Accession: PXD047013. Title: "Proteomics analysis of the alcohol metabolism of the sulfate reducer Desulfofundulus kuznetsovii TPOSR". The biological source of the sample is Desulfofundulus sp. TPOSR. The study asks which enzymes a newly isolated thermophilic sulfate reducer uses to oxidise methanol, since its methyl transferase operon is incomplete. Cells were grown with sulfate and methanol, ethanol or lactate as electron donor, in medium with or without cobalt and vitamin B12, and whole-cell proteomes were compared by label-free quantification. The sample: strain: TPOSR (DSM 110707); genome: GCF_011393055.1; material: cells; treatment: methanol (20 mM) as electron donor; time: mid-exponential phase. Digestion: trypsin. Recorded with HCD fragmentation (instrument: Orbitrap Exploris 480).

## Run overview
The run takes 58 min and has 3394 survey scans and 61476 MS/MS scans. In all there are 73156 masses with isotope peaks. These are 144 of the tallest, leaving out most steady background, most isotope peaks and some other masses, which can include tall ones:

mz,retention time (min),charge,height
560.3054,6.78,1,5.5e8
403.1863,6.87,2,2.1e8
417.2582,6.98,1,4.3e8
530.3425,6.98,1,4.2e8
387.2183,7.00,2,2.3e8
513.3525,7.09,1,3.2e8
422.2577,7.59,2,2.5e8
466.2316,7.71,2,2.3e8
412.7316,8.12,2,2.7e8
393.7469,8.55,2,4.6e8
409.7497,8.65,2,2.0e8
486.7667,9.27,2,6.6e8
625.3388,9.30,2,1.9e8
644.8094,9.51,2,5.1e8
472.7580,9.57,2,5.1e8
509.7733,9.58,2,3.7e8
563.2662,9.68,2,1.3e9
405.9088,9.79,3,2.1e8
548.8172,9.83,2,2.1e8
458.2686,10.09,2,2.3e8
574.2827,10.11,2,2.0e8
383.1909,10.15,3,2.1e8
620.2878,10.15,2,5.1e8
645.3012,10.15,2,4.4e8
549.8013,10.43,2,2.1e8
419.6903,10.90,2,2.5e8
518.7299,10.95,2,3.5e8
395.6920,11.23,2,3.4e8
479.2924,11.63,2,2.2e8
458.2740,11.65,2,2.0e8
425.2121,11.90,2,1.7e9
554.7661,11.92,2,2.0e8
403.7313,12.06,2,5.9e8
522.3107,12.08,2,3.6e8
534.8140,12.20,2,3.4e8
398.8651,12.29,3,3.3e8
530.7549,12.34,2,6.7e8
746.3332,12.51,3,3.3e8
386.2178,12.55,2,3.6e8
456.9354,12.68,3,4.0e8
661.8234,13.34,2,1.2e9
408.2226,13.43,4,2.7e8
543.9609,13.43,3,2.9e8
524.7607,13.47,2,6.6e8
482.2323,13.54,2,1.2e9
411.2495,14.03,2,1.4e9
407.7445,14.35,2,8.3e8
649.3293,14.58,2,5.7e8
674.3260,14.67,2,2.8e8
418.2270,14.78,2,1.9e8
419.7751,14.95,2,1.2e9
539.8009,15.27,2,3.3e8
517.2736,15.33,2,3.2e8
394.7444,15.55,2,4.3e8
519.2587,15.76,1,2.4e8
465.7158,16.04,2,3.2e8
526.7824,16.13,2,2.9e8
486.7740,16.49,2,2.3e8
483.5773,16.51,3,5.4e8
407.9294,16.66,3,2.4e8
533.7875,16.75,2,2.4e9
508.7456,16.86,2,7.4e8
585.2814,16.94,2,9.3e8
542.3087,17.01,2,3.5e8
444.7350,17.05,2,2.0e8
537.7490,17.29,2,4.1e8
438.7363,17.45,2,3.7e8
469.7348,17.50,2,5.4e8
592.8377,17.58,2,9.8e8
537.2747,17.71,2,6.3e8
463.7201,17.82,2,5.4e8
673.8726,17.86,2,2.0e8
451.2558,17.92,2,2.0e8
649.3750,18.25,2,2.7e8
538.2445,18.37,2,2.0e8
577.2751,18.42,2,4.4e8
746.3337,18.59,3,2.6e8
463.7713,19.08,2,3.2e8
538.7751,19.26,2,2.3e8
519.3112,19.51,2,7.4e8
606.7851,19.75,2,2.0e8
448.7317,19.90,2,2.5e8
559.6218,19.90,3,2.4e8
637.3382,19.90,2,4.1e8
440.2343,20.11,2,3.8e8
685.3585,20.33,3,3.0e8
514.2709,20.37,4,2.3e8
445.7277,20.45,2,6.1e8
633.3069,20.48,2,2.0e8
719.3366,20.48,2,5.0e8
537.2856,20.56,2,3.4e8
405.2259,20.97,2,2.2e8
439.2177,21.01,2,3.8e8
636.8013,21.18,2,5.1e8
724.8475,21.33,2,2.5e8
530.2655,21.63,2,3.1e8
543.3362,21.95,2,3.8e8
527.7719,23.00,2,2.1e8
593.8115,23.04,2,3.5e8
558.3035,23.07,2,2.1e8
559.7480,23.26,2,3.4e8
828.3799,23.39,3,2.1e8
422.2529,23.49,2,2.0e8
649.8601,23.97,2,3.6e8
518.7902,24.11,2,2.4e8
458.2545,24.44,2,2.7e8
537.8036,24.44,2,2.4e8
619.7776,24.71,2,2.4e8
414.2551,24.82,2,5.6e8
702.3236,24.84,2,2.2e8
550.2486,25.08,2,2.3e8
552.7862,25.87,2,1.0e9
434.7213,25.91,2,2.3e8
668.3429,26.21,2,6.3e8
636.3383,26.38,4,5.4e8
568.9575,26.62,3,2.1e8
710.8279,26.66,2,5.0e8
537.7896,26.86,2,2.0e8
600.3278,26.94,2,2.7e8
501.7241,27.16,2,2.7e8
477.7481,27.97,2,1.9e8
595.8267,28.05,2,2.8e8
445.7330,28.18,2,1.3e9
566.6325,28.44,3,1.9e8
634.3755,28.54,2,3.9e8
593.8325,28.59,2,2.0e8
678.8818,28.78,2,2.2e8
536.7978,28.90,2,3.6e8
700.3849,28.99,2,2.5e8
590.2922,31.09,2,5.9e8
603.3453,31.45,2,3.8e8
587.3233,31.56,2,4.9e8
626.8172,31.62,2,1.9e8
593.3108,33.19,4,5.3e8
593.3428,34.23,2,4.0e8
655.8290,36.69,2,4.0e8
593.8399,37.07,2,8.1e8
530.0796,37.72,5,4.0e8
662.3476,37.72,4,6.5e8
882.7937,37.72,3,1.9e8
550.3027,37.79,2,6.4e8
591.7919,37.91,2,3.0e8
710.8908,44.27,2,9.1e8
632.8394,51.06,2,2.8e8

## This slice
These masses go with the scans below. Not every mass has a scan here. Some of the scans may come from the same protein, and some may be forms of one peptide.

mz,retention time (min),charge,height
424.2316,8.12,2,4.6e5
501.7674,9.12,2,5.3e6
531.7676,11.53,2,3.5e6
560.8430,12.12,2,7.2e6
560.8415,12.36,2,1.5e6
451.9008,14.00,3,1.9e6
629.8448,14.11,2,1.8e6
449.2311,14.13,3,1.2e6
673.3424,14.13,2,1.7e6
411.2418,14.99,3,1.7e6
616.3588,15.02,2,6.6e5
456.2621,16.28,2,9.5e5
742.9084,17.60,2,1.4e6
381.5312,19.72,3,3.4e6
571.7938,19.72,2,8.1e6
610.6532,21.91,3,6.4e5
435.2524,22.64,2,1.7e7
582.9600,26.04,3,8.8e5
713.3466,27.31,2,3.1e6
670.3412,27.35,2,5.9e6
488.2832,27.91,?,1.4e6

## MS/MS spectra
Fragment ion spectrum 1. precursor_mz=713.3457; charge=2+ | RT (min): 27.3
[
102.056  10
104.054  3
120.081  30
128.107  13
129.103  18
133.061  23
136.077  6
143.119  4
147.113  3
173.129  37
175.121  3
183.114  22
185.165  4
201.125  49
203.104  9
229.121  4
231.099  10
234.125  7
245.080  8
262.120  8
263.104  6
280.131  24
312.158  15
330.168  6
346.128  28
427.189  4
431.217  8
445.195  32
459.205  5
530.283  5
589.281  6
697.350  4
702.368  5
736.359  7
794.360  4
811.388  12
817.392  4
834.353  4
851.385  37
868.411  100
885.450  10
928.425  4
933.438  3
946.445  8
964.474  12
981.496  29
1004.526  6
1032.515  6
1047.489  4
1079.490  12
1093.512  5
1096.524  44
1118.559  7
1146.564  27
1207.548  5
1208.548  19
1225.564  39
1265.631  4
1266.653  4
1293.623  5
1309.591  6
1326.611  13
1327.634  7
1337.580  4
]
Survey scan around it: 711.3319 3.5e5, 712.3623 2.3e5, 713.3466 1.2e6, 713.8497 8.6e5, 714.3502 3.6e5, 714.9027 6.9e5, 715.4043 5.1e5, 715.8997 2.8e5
Fragment annotation:
y(1) 133.061
y(2) 280.131
y(5) 697.350
y(6) 811.388
y(7) 868.411
y(8) 981.496
y(9) 1096.524
y(10) 1225.564
y(11) 1326.611
b(2) 201.125
b(3) 330.168
b(4) 445.195
b(8) 885.450
b(9) 1032.515
b(10) 1146.564
b(11) 1293.623
y(2)-H2O 262.120
y(2)-NH3 263.104
y(6)-NH3 794.360
y(7)-NH3 851.385
y(8)-NH3 964.474
y(9)-NH3 1079.490
y(10)-H2O 1207.548
y(10)-NH3 1208.548
y(11)-NH3 1309.591
b(2)-H2O 183.114
b(3)-H2O 312.158
b(4)-H2O 427.189
a(2) 173.129
a(9) 1004.526
a(10) 1118.559
a(11) 1265.631
internal TE-CO 203.104
internal DI 229.121
internal TE 231.099
internal ED 245.080
internal TED 346.128
immonium E 102.056
immonium F 120.081
Interpretation: VTEDIGNRFNFN (confidence 0.99)
Source protein: Leucine--tRNA ligase (leuS, A0A1M6FH36, Desulfofundulus thermosubterraneus)

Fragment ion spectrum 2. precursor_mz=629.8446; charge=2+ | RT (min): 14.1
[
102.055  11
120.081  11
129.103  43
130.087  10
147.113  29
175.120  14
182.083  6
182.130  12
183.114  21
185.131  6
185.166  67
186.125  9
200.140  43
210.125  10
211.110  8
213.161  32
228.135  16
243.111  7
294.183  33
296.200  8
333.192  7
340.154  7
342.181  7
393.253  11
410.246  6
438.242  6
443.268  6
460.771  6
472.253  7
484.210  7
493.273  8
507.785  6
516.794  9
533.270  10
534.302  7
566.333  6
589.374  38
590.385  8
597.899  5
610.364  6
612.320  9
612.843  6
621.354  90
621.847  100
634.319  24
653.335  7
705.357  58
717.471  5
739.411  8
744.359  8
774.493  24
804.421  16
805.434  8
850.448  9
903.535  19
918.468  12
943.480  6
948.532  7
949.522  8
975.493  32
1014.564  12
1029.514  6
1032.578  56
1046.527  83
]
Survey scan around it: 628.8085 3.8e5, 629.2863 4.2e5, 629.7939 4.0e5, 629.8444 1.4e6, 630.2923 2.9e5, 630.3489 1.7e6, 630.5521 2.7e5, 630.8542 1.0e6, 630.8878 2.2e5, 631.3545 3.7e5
Fragment annotation:
y(1) 175.120
y(3) 333.192
y(5) 533.270
y(6) 634.319
y(7) 705.357
y(8) 804.421
y(9) 918.468
y(10) 975.493
y(11) 1046.527
b(2) 213.161
b(5)-NH3 438.242
a(2) 185.166
internal AGN 243.111
internal AGNV 342.181
immonium E 102.055
Interpretation: VIAGNVATAEGTR (confidence 0.99)
Source protein: Inosine-5'-monophosphate dehydrogenase (guaB, A0A1M6CIL3, Desulfofundulus thermosubterraneus)

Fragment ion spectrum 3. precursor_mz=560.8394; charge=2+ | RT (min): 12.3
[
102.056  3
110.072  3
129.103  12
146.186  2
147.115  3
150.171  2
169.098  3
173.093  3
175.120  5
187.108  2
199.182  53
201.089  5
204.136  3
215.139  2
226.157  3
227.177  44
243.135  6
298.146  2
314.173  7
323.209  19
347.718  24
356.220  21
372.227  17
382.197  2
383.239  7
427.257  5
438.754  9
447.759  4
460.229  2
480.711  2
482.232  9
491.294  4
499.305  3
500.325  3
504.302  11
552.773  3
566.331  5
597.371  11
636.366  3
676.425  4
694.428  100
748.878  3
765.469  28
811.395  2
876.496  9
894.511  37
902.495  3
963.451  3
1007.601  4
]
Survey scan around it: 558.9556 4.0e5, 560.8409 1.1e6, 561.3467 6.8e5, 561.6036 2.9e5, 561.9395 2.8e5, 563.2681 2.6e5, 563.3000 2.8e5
Fragment annotation:
y(1) 147.115
y(2) 204.136
y(4) 372.227
y(5) 500.325
y(6) 597.371
y(7) 694.428
y(7)(2+) 347.718
y(8) 765.469
y(8)(2+) 383.239
y(9) 894.511
y(9)(2+) 447.759
y(10) 1007.601
y(10)(2+) 504.302
b(2) 227.177
b(3) 356.220
b(4) 427.257
y(1)-H2O 129.103
y(2)-NH3 187.108
y(9)-H2O 876.496
y(9)-H2O(2+) 438.754
a(2) 199.182
internal AP 169.098
internal EA-CO 173.093
internal EA 201.089
internal LE-CO 215.139
internal PK 226.157
internal LE 243.135
internal LEA 314.173
internal PPK 323.209
immonium E 102.056
Interpretation: LLEAPPKPAGK (confidence 0.90)
Source protein: Leucine--tRNA ligase (leuS, A0A1M6FH36, Desulfofundulus thermosubterraneus)

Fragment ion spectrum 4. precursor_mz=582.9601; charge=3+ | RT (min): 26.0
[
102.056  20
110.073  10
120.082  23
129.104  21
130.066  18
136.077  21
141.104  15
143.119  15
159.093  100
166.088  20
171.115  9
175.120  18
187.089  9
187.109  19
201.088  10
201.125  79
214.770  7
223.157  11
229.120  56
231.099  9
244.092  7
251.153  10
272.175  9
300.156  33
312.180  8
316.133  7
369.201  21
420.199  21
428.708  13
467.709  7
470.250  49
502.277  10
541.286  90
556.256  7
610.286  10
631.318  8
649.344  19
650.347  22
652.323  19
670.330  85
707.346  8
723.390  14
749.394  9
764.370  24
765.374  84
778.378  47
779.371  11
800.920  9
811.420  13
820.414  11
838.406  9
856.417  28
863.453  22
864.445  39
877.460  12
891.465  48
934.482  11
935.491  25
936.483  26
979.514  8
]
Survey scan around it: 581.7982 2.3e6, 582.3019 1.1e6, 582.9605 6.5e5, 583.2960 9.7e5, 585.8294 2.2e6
Fragment annotation:
y(1) 175.120
y(2) 312.180
y(3) 369.201
y(4) 470.250
y(5) 541.286
y(6) 670.330
y(7) 856.417
y(7)(2+) 428.708
b(7) 778.378
b(8) 891.465
y(6)-H2O 652.323
y(7)-NH3(2+) 420.199
b(5)-H2O 502.277
b(6)-H2O 631.318
a(2) 141.104
internal EA 201.088
internal HI-CO 223.157
internal TE 231.099
internal HI 251.153
internal WE 316.133
immonium E 102.056
immonium H 110.073
immonium W 159.093
Interpretation: APHITEELWEATGHR (confidence 0.99)
Source protein: Leucine--tRNA ligase (leuS, A0A1M6FH36, Desulfofundulus thermosubterraneus)

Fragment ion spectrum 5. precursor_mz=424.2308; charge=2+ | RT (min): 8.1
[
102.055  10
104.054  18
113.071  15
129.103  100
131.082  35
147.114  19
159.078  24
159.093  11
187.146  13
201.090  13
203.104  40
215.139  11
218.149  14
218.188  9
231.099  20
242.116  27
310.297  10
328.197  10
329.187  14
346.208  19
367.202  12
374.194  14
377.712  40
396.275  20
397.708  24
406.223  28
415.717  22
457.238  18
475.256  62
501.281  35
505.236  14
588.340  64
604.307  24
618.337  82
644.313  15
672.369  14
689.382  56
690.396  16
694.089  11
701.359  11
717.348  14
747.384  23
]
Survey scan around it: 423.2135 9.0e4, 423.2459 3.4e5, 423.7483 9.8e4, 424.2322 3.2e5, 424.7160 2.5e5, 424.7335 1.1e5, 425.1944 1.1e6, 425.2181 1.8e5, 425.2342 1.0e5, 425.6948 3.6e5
Fragment annotation:
y(1) 147.114
y(2) 218.149
y(3) 346.208
y(4) 475.256
y(5) 588.340
y(6) 689.382
b(2) 159.078
b(7) 701.359
y(1)-H2O 129.103
y(3)-NH3 329.187
y(4)-H2O 457.238
y(6)-NH3 672.369
b(3)-H2O 242.116
a(2) 131.082
p-NH3(2+) 415.717
immonium E 102.055
Interpretation: GTTLEQAK (confidence 0.99)
Source protein: Inosine-5'-monophosphate dehydrogenase (guaB, A0A1M6CIL3, Desulfofundulus thermosubterraneus)

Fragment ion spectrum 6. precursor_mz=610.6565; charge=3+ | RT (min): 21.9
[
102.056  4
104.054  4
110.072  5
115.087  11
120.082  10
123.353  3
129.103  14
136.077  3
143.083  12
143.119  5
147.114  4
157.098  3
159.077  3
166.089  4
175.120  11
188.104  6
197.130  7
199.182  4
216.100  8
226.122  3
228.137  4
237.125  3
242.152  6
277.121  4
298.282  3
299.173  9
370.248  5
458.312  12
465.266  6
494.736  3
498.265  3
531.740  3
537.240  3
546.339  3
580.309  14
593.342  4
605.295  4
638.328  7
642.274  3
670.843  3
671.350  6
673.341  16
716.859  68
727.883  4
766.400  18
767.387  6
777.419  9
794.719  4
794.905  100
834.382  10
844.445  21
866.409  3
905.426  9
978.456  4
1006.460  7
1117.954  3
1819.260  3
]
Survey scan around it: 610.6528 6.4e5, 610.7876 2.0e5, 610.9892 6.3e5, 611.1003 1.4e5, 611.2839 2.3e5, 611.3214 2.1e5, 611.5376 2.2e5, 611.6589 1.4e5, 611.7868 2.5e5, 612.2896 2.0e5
Fragment annotation:
y(1) 175.120
y(4) 458.312
y(8)(2+) 465.266
y(10)(2+) 580.309
y(12)(2+) 673.341
y(13)(2+) 716.859
y(14)(2+) 766.400
y(15)(2+) 794.905
y(16)(2+) 844.445
b(2) 143.083
b(3) 242.152
b(4) 299.173
y(3)-NH3 370.248
a(2) 115.087
internal VG-CO 129.103
internal VG 157.098
internal SA 159.077
internal AVG 228.137
immonium E 102.056
Interpretation: AAVGVSADTEERADALVR (confidence 0.99)
Source protein: Inosine-5'-monophosphate dehydrogenase (guaB, A0A1M6CIL3, Desulfofundulus thermosubterraneus)

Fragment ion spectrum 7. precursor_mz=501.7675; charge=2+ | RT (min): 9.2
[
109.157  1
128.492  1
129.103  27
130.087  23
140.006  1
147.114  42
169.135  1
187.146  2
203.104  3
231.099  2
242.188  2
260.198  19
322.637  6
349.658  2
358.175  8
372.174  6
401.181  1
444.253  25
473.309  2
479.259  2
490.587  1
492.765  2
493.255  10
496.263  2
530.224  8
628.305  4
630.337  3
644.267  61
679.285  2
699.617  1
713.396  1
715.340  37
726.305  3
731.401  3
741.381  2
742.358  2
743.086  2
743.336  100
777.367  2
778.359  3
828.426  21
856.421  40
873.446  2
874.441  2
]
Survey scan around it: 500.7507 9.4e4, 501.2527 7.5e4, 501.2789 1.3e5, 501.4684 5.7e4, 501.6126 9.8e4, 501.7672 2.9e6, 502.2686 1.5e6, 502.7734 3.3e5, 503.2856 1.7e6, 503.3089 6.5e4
Fragment annotation:
y(1) 147.114
y(2) 260.198
y(4) 473.309
y(6) 731.401
y(7)(2+) 444.253
b(3) 401.181
b(4) 530.224
b(5) 644.267
b(5)(2+) 322.637
b(6) 743.336
b(6)(2+) 372.174
b(7) 856.421
y(1)-H2O 129.103
y(1)-NH3 130.087
y(2)-H2O 242.188
b(6)-NH3 726.305
a(6) 715.340
a(7) 828.426
p-H2O(2+) 492.765
p-NH3(2+) 493.255
Interpretation: DREENVIK (confidence 0.99)
Source protein: Large ribosomal subunit protein uL4 (rplD, A0A1M6G7V7, Desulfofundulus thermosubterraneus)

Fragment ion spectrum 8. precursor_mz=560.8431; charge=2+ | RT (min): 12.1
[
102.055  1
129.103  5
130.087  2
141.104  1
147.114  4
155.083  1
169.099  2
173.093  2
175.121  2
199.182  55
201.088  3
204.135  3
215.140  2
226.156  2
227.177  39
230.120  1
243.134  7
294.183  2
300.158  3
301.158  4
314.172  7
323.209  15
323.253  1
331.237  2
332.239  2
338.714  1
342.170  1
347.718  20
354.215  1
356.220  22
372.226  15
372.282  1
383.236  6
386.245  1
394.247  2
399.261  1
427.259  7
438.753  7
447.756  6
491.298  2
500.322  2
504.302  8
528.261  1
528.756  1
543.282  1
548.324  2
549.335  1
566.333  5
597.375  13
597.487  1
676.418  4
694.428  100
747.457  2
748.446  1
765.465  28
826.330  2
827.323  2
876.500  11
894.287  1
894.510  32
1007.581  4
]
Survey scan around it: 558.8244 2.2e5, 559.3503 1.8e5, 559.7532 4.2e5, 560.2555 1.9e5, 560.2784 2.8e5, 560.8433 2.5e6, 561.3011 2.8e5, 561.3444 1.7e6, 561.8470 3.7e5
The same precursor as scan 3 and at about the same time. Recurring here: scan 3's y(6), y(7), y(7)(2+), y(8), y(8)(2+), y(9), y(9)(2+) and y(10)(2+).
Fragment annotation:
y(1) 147.114
y(2) 204.135
y(4) 372.226
y(5) 500.322
y(6) 597.375
y(7) 694.428
y(7)(2+) 347.718
y(8) 765.465
y(8)(2+) 383.236
y(9) 894.510
y(9)(2+) 447.756
y(10)(2+) 504.302
b(2) 227.177
b(3) 356.220
b(4) 427.259
y(1)-H2O 129.103
y(1)-NH3 130.087
y(4)-H2O 354.215
y(8)-NH3 748.446
y(9)-H2O 876.500
y(9)-H2O(2+) 438.753
a(2) 199.182
a(4) 399.261
internal AP-CO 141.104
internal AP 169.099
internal EA-CO 173.093
internal EA 201.088
internal LE-CO 215.140
internal PK 226.156
internal LE 243.134
internal LEA 314.172
internal PPK 323.209
internal APPK 394.247
internal PPKPA 491.298
internal PPKPAG 548.324
immonium E 102.055
Interpretation: LLEAPPKPAGK (confidence 0.99)
Source protein: Leucine--tRNA ligase (leuS, A0A1M6FH36, Desulfofundulus thermosubterraneus)

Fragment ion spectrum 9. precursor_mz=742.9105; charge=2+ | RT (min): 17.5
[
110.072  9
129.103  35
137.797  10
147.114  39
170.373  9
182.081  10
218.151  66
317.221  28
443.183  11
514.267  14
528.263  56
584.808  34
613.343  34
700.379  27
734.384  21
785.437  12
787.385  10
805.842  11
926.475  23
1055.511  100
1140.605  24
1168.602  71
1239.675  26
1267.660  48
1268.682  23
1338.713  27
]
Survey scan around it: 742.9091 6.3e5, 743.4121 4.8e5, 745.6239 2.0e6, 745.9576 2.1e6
Fragment annotation:
y(1) 147.114
y(2) 218.151
y(3) 317.221
y(7) 785.437
b(5) 514.267
b(6) 613.343
b(7) 700.379
b(9) 926.475
b(10) 1055.511
b(10)(2+) 528.263
b(11) 1168.602
b(11)(2+) 584.808
b(12) 1267.660
b(13) 1338.713
y(1)-H2O 129.103
a(11) 1140.605
a(12) 1239.675
p-NH3(2+) 734.384
internal SPEE 443.183
Interpretation: SRGNVVSPEEIVAK (confidence 0.99)
Source protein: Leucine--tRNA ligase (leuS, A0A1M6FH36, Desulfofundulus thermosubterraneus)

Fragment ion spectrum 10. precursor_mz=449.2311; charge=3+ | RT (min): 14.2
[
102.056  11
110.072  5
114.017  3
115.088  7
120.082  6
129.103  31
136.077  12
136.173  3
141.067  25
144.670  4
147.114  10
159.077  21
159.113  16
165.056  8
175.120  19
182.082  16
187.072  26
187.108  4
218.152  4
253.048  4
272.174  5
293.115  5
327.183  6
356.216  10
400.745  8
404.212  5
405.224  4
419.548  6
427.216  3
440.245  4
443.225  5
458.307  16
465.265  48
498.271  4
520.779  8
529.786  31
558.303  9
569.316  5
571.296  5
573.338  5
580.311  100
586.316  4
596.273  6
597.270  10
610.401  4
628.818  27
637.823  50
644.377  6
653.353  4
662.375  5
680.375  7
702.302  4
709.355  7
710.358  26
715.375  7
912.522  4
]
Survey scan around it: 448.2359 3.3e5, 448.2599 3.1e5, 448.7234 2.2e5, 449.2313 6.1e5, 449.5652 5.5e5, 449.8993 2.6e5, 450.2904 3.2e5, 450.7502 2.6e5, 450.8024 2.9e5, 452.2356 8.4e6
Against scan 6, the neutral mass is about 484.28 Da lighter. Recurring here: that scan's y(1), y(4), y(8)(2+) and y(10)(2+).
Fragment annotation:
y(1) 175.120
y(4) 458.307
y(5) 573.338
y(6) 644.377
y(7)(2+) 400.745
y(8)(2+) 465.265
y(9)(2+) 529.786
y(10)(2+) 580.311
y(11)(2+) 637.823
b(2) 187.072
b(6) 702.302
y(9)-H2O(2+) 520.779
y(10)-H2O(2+) 571.296
y(11)-H2O(2+) 628.818
a(2) 159.077
p-H2O(3+) 443.225
immonium E 102.056
Interpretation: ADTEERADALVR (confidence 0.99)
Source protein: Inosine-5'-monophosphate dehydrogenase (guaB, A0A1M6CIL3, Desulfofundulus thermosubterraneus)

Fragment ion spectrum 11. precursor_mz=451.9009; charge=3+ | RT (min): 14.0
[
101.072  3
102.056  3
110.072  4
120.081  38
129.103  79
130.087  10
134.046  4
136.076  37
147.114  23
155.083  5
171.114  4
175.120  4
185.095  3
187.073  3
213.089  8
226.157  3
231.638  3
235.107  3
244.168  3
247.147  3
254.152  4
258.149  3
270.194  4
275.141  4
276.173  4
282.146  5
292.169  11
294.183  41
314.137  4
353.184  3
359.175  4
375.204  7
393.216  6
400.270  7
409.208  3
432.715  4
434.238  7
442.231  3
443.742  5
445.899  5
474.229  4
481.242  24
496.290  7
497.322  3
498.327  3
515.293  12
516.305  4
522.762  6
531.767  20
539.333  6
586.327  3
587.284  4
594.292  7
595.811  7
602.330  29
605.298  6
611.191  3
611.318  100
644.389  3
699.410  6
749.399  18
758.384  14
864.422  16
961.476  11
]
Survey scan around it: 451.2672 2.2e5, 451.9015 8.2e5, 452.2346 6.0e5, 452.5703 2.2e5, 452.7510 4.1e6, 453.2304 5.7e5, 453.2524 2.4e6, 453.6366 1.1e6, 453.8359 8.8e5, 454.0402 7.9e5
Fragment annotation:
y(1) 147.114
y(2) 244.168
y(3) 400.270
y(4) 515.293
y(4)(2+) 258.149
y(5) 602.330
y(6) 749.399
y(6)(2+) 375.204
y(7) 864.422
y(7)(2+) 432.715
y(8) 961.476
y(8)(2+) 481.242
y(9)(2+) 531.767
y(10)(2+) 595.811
b(2) 292.169
b(3) 393.216
b(5) 605.298
y(1)-H2O 129.103
y(1)-NH3 130.087
y(2)-H2O 226.157
y(9)-H2O(2+) 522.762
b(2)-NH3 275.141
b(5)-H2O 587.284
p-H2O(3+) 445.899
internal PD-CO 185.095
internal PD 213.089
internal TPD 314.137
internal KTPD 442.231
immonium F 120.081
immonium Y 136.076
Interpretation: YKTPDFSDRPK (confidence 0.99)
Source protein: Leucine--tRNA ligase (leuS, A0A1M6FH36, Desulfofundulus thermosubterraneus)

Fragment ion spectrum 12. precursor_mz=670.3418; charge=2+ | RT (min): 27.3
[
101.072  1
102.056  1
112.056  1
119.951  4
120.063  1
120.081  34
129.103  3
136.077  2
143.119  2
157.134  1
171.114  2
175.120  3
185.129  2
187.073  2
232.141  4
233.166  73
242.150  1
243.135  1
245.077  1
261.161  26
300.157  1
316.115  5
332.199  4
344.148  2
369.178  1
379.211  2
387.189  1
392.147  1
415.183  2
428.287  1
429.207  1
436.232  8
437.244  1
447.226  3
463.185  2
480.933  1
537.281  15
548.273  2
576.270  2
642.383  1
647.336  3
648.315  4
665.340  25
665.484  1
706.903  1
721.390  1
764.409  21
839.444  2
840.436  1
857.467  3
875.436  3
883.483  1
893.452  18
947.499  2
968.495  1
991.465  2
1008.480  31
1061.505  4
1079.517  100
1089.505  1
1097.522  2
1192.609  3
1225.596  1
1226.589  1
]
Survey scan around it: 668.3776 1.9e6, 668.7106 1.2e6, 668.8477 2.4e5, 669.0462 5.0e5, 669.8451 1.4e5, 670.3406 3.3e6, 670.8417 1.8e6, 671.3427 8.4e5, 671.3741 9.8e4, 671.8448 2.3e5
Fragment annotation:
y(1) 175.120
y(2) 232.141
y(3) 379.211
y(4) 436.232
y(5) 537.281
y(6) 665.340
y(7) 764.409
y(8) 893.452
y(9) 1008.480
y(10) 1079.517
y(11) 1192.609
b(2) 261.161
b(3) 332.199
b(4) 447.226
b(5) 576.270
y(6)-H2O 647.336
y(6)-NH3 648.315
y(8)-H2O 875.436
y(10)-H2O 1061.505
a(2) 233.166
a(5) 548.273
internal IA-CO 157.134
internal IA 185.129
internal AD 187.073
internal DE 245.077
internal IAD 300.157
internal ADE 316.115
internal DEV 344.148
internal ADEV 415.183
immonium Q 101.072
immonium E 102.056
immonium F 120.081
Interpretation: FIADEVQTGFGR (confidence 0.99)
Source protein: Putrescine aminotransferase (SAMN02745219_02967, A0A1M6KTR8, Desulfofundulus thermosubterraneus)

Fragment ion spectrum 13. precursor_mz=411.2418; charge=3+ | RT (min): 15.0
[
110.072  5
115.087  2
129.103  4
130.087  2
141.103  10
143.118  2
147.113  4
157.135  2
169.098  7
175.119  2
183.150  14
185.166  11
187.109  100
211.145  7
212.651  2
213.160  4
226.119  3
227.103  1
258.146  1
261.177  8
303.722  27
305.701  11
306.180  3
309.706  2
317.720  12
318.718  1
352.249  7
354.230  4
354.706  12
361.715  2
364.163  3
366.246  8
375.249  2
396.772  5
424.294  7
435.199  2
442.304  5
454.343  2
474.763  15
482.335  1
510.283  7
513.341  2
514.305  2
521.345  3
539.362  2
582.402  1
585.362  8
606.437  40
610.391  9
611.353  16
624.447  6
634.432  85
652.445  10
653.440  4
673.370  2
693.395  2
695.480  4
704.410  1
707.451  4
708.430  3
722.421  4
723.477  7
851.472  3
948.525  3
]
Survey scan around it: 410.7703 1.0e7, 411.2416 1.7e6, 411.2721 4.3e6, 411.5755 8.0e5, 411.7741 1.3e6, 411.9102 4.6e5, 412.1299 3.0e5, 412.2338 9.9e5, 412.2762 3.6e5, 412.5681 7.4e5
Fragment annotation:
y(1) 147.113
y(5) 585.362
y(6) 722.421
y(6)(2+) 361.715
y(7) 851.472
y(8) 948.525
y(8)(2+) 474.763
b(2) 213.160
y(1)-H2O 129.103
y(1)-NH3 130.087
y(2)-H2O 258.146
y(6)-H2O 704.410
a(2) 185.166
immonium H 110.072
Interpretation: VLAPEHPLVEK (confidence 0.90)
Source protein: Leucine--tRNA ligase (leuS, A0A1M6FH36, Desulfofundulus thermosubterraneus)

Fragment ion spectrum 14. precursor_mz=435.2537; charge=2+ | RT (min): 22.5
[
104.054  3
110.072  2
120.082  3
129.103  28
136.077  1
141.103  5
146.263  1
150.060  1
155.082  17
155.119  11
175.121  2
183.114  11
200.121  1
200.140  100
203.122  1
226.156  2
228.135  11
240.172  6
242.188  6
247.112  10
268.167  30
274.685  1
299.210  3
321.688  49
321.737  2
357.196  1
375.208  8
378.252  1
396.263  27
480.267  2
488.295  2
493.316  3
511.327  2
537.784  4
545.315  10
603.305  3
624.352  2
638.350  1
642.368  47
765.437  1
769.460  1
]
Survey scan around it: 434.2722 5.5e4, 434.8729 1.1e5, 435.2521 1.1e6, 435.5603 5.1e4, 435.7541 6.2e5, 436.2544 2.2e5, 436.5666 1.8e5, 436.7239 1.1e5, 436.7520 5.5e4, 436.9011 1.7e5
Fragment annotation:
y(1) 150.060
y(2) 247.112
y(3) 375.208
y(4) 488.295
y(5) 545.315
y(6) 642.368
y(6)(2+) 321.688
b(2) 228.135
y(3)-H2O 357.196
a(2) 200.140
internal PG 155.082
internal KP 226.156
internal IK 242.188
internal IPG 268.167
internal GIK 299.210
internal PGIK 396.263
internal PGIKP 493.316
immonium M 104.054
Interpretation: NIPGIKPM (confidence 0.99)
Source protein: Large ribosomal subunit protein uL4 (rplD, A0A1M6G7V7, Desulfofundulus thermosubterraneus)

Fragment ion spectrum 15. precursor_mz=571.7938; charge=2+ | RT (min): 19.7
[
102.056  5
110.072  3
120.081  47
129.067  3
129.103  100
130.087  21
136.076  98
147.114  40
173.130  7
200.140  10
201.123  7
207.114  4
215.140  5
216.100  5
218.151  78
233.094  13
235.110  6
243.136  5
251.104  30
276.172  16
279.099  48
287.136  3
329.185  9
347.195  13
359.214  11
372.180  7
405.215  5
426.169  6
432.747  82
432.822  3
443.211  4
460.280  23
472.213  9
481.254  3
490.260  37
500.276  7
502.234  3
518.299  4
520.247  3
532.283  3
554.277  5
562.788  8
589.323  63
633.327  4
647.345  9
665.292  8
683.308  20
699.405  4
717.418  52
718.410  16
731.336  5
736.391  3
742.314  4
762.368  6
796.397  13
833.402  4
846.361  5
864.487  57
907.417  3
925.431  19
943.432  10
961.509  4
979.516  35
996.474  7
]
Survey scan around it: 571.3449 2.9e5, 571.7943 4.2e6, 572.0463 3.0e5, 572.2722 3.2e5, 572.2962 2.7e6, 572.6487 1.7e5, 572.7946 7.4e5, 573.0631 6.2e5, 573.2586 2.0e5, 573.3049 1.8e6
Fragment annotation:
y(1) 147.114
y(2) 218.151
y(3) 347.195
y(4) 460.280
y(5) 589.323
y(6) 717.418
y(6)(2+) 359.214
y(7) 864.487
y(7)(2+) 432.747
y(8) 979.516
y(8)(2+) 490.260
b(2) 279.099
b(3) 426.169
b(5) 683.308
b(6) 796.397
b(7) 925.431
b(8) 996.474
y(1)-H2O 129.103
y(1)-NH3 130.087
y(2)-H2O 200.140
y(2)-NH3 201.123
y(3)-H2O 329.185
y(6)-H2O 699.405
y(8)-H2O 961.509
y(8)-H2O(2+) 481.254
b(5)-H2O 665.292
b(7)-H2O 907.417
a(2) 251.104
p-H2O(2+) 562.788
internal EI-CO 215.140
internal EI 243.136
internal FK 276.172
internal EIE 372.180
internal FKE 405.215
internal KEIE 500.276
internal FKEI 518.299
internal DFKE 520.247
immonium E 102.056
immonium F 120.081
immonium Y 136.076
Interpretation: YDFKEIEAK (confidence 0.99)
Source protein: Leucine--tRNA ligase (leuS, A0A1M6FH36, Desulfofundulus thermosubterraneus)

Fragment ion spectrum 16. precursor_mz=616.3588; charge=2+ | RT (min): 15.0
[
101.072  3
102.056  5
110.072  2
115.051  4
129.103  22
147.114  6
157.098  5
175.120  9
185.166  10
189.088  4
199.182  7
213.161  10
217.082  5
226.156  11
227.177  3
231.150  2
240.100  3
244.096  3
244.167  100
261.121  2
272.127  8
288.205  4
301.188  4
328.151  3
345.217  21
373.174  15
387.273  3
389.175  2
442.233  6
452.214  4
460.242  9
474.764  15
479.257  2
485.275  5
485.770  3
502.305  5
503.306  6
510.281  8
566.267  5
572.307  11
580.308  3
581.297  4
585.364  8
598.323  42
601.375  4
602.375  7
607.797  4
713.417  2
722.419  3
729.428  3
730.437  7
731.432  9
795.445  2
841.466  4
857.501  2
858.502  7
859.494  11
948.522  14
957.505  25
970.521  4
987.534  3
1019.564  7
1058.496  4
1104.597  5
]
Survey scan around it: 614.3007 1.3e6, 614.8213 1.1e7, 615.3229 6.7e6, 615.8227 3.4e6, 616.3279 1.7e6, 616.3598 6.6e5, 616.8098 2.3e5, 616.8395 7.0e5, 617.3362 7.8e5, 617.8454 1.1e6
Same neutral mass as scan 13, in a different charge state and at about the same time. Recurring here: scan 13's b(2), y(1), y(5), y(6), y(8) and y(8)(2+).
Fragment annotation:
y(1) 147.114
y(5) 585.364
y(6) 722.419
y(8) 948.522
y(8)(2+) 474.764
y(9) 1019.564
y(9)(2+) 510.281
b(2) 213.161
b(8) 857.501
y(1)-H2O 129.103
a(2) 185.166
immonium E 102.056
immonium H 110.072
Interpretation: VLAPEHPLVEK (confidence 0.99)
Source protein: Leucine--tRNA ligase (leuS, A0A1M6FH36, Desulfofundulus thermosubterraneus)

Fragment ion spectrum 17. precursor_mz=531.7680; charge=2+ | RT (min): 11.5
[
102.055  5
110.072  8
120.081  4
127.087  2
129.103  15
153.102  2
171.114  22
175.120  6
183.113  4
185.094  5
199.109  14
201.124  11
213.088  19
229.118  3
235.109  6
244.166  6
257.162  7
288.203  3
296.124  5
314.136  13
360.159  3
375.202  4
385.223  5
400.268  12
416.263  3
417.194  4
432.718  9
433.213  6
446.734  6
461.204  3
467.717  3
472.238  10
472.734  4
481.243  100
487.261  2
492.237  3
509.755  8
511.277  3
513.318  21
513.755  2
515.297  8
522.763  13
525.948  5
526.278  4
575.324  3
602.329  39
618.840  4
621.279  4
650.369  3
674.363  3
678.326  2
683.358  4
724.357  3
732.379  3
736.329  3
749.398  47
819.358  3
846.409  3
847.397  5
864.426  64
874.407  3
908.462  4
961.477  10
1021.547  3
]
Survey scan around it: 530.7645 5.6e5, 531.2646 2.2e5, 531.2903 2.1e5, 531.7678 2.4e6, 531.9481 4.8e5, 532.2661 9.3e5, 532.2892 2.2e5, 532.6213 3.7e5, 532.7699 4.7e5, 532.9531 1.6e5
Relative to scan 11, the neutral mass is about 291.16 Da lighter. The peaks in common include that scan's y(4), y(5), y(6), y(6)(2+), y(7), y(7)(2+), y(8) and y(8)(2+). Shifted by that mass: that scan's b(5) to 314.136 (b(3) here).
Fragment annotation:
y(2) 244.166
y(3) 400.268
y(4) 515.297
y(5) 602.329
y(6) 749.398
y(6)(2+) 375.202
y(7) 864.426
y(7)(2+) 432.718
y(8) 961.477
y(8)(2+) 481.243
b(2) 199.109
b(3) 314.136
b(4) 461.204
y(1)-H2O 129.103
y(6)-NH3 732.379
y(7)-H2O 846.409
y(7)-NH3 847.397
y(8)-H2O(2+) 472.238
y(8)-NH3(2+) 472.734
b(3)-H2O 296.124
a(2) 171.114
a(4) 433.213
p-H2O(2+) 522.763
internal PD-CO 185.094
internal PD 213.088
internal FS 235.109
internal PDF 360.159
immonium F 120.081
Interpretation: TPDFSDRPK (confidence 0.99)
Source protein: Leucine--tRNA ligase (leuS, A0A1M6FH36, Desulfofundulus thermosubterraneus)

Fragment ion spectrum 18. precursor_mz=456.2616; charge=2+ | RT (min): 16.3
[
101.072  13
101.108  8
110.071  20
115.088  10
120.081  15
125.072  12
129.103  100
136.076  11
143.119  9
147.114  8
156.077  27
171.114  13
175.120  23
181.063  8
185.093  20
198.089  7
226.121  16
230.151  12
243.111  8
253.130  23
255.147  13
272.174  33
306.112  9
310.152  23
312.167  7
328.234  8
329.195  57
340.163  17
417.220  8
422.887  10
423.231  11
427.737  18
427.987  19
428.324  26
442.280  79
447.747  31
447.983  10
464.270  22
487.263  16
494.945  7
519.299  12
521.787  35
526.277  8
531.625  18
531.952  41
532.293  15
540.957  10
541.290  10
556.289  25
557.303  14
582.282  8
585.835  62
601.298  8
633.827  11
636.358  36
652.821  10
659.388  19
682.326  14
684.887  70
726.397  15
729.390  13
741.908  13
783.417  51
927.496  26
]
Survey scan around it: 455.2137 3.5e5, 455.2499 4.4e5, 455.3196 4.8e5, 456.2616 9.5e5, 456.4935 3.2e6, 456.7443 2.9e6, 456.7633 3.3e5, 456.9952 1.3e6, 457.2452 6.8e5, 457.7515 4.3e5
Fragment annotation:
y(1) 156.077
y(2) 253.130
y(3) 310.152
y(5) 556.289
y(7) 726.397
y(8) 783.417
b(7) 659.388
b(3)-NH3 226.121
a(1) 101.108
p-NH3(2+) 447.747
immonium H 110.071
immonium F 120.081
Interpretation: KGGIVFGPH (confidence 0.99)
Source protein: Large ribosomal subunit protein uL4 (rplD, A0A1M6G7V7, Desulfofundulus thermosubterraneus)

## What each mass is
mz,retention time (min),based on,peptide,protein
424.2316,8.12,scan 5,GTTLEQAK,guaB
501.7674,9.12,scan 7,DREENVIK,rplD
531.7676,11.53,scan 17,TPDFSDRPK,leuS
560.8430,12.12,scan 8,LLEAPPKPAGK,leuS
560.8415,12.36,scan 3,LLEAPPKPAGK,leuS
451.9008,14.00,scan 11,YKTPDFSDRPK,leuS
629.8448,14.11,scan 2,VIAGNVATAEGTR,guaB
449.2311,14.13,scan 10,ADTEERADALVR,guaB
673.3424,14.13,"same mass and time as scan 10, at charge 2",ADTEERADALVR,guaB
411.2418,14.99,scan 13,VLAPEHPLVEK,leuS
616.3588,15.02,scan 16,VLAPEHPLVEK,leuS
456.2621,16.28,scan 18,KGGIVFGPH,rplD
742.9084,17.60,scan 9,SRGNVVSPEEIVAK,leuS
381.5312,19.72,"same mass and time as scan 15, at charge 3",YDFKEIEAK,leuS
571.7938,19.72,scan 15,YDFKEIEAK,leuS
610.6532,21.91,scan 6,AAVGVSADTEERADALVR,guaB
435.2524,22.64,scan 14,NIPGIKPM,rplD
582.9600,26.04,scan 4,APHITEELWEATGHR,leuS
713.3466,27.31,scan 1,VTEDIGNRFNFN,leuS
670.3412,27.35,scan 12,FIADEVQTGFGR,Putrescine aminotransferase (A0A1M6KTR8)
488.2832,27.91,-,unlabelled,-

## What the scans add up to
- Scans 1, 3, 4, 8, 9, 11, 13, 15, 16 and 17: 8 peptides of Leucine--tRNA ligase (leuS, A0A1M6FH36, Desulfofundulus thermosubterraneus). These scans cover residues 54-62, 73-83, 310-320, 636-649, 697-707, 726-737 and 781-795 of its 876 residues.
- Scans 2, 5, 6 and 10: 4 peptides of Inosine-5'-monophosphate dehydrogenase (guaB, A0A1M6CIL3, Desulfofundulus thermosubterraneus). These scans cover residues 166-173, 223-240 and 274-286 of its 486 residues.
- Scans 7, 14 and 18: 3 peptides of Large ribosomal subunit protein uL4 (rplD, A0A1M6G7V7, Desulfofundulus thermosubterraneus). These scans cover residues 85-93, 158-165 and 169-176 of its 208 residues.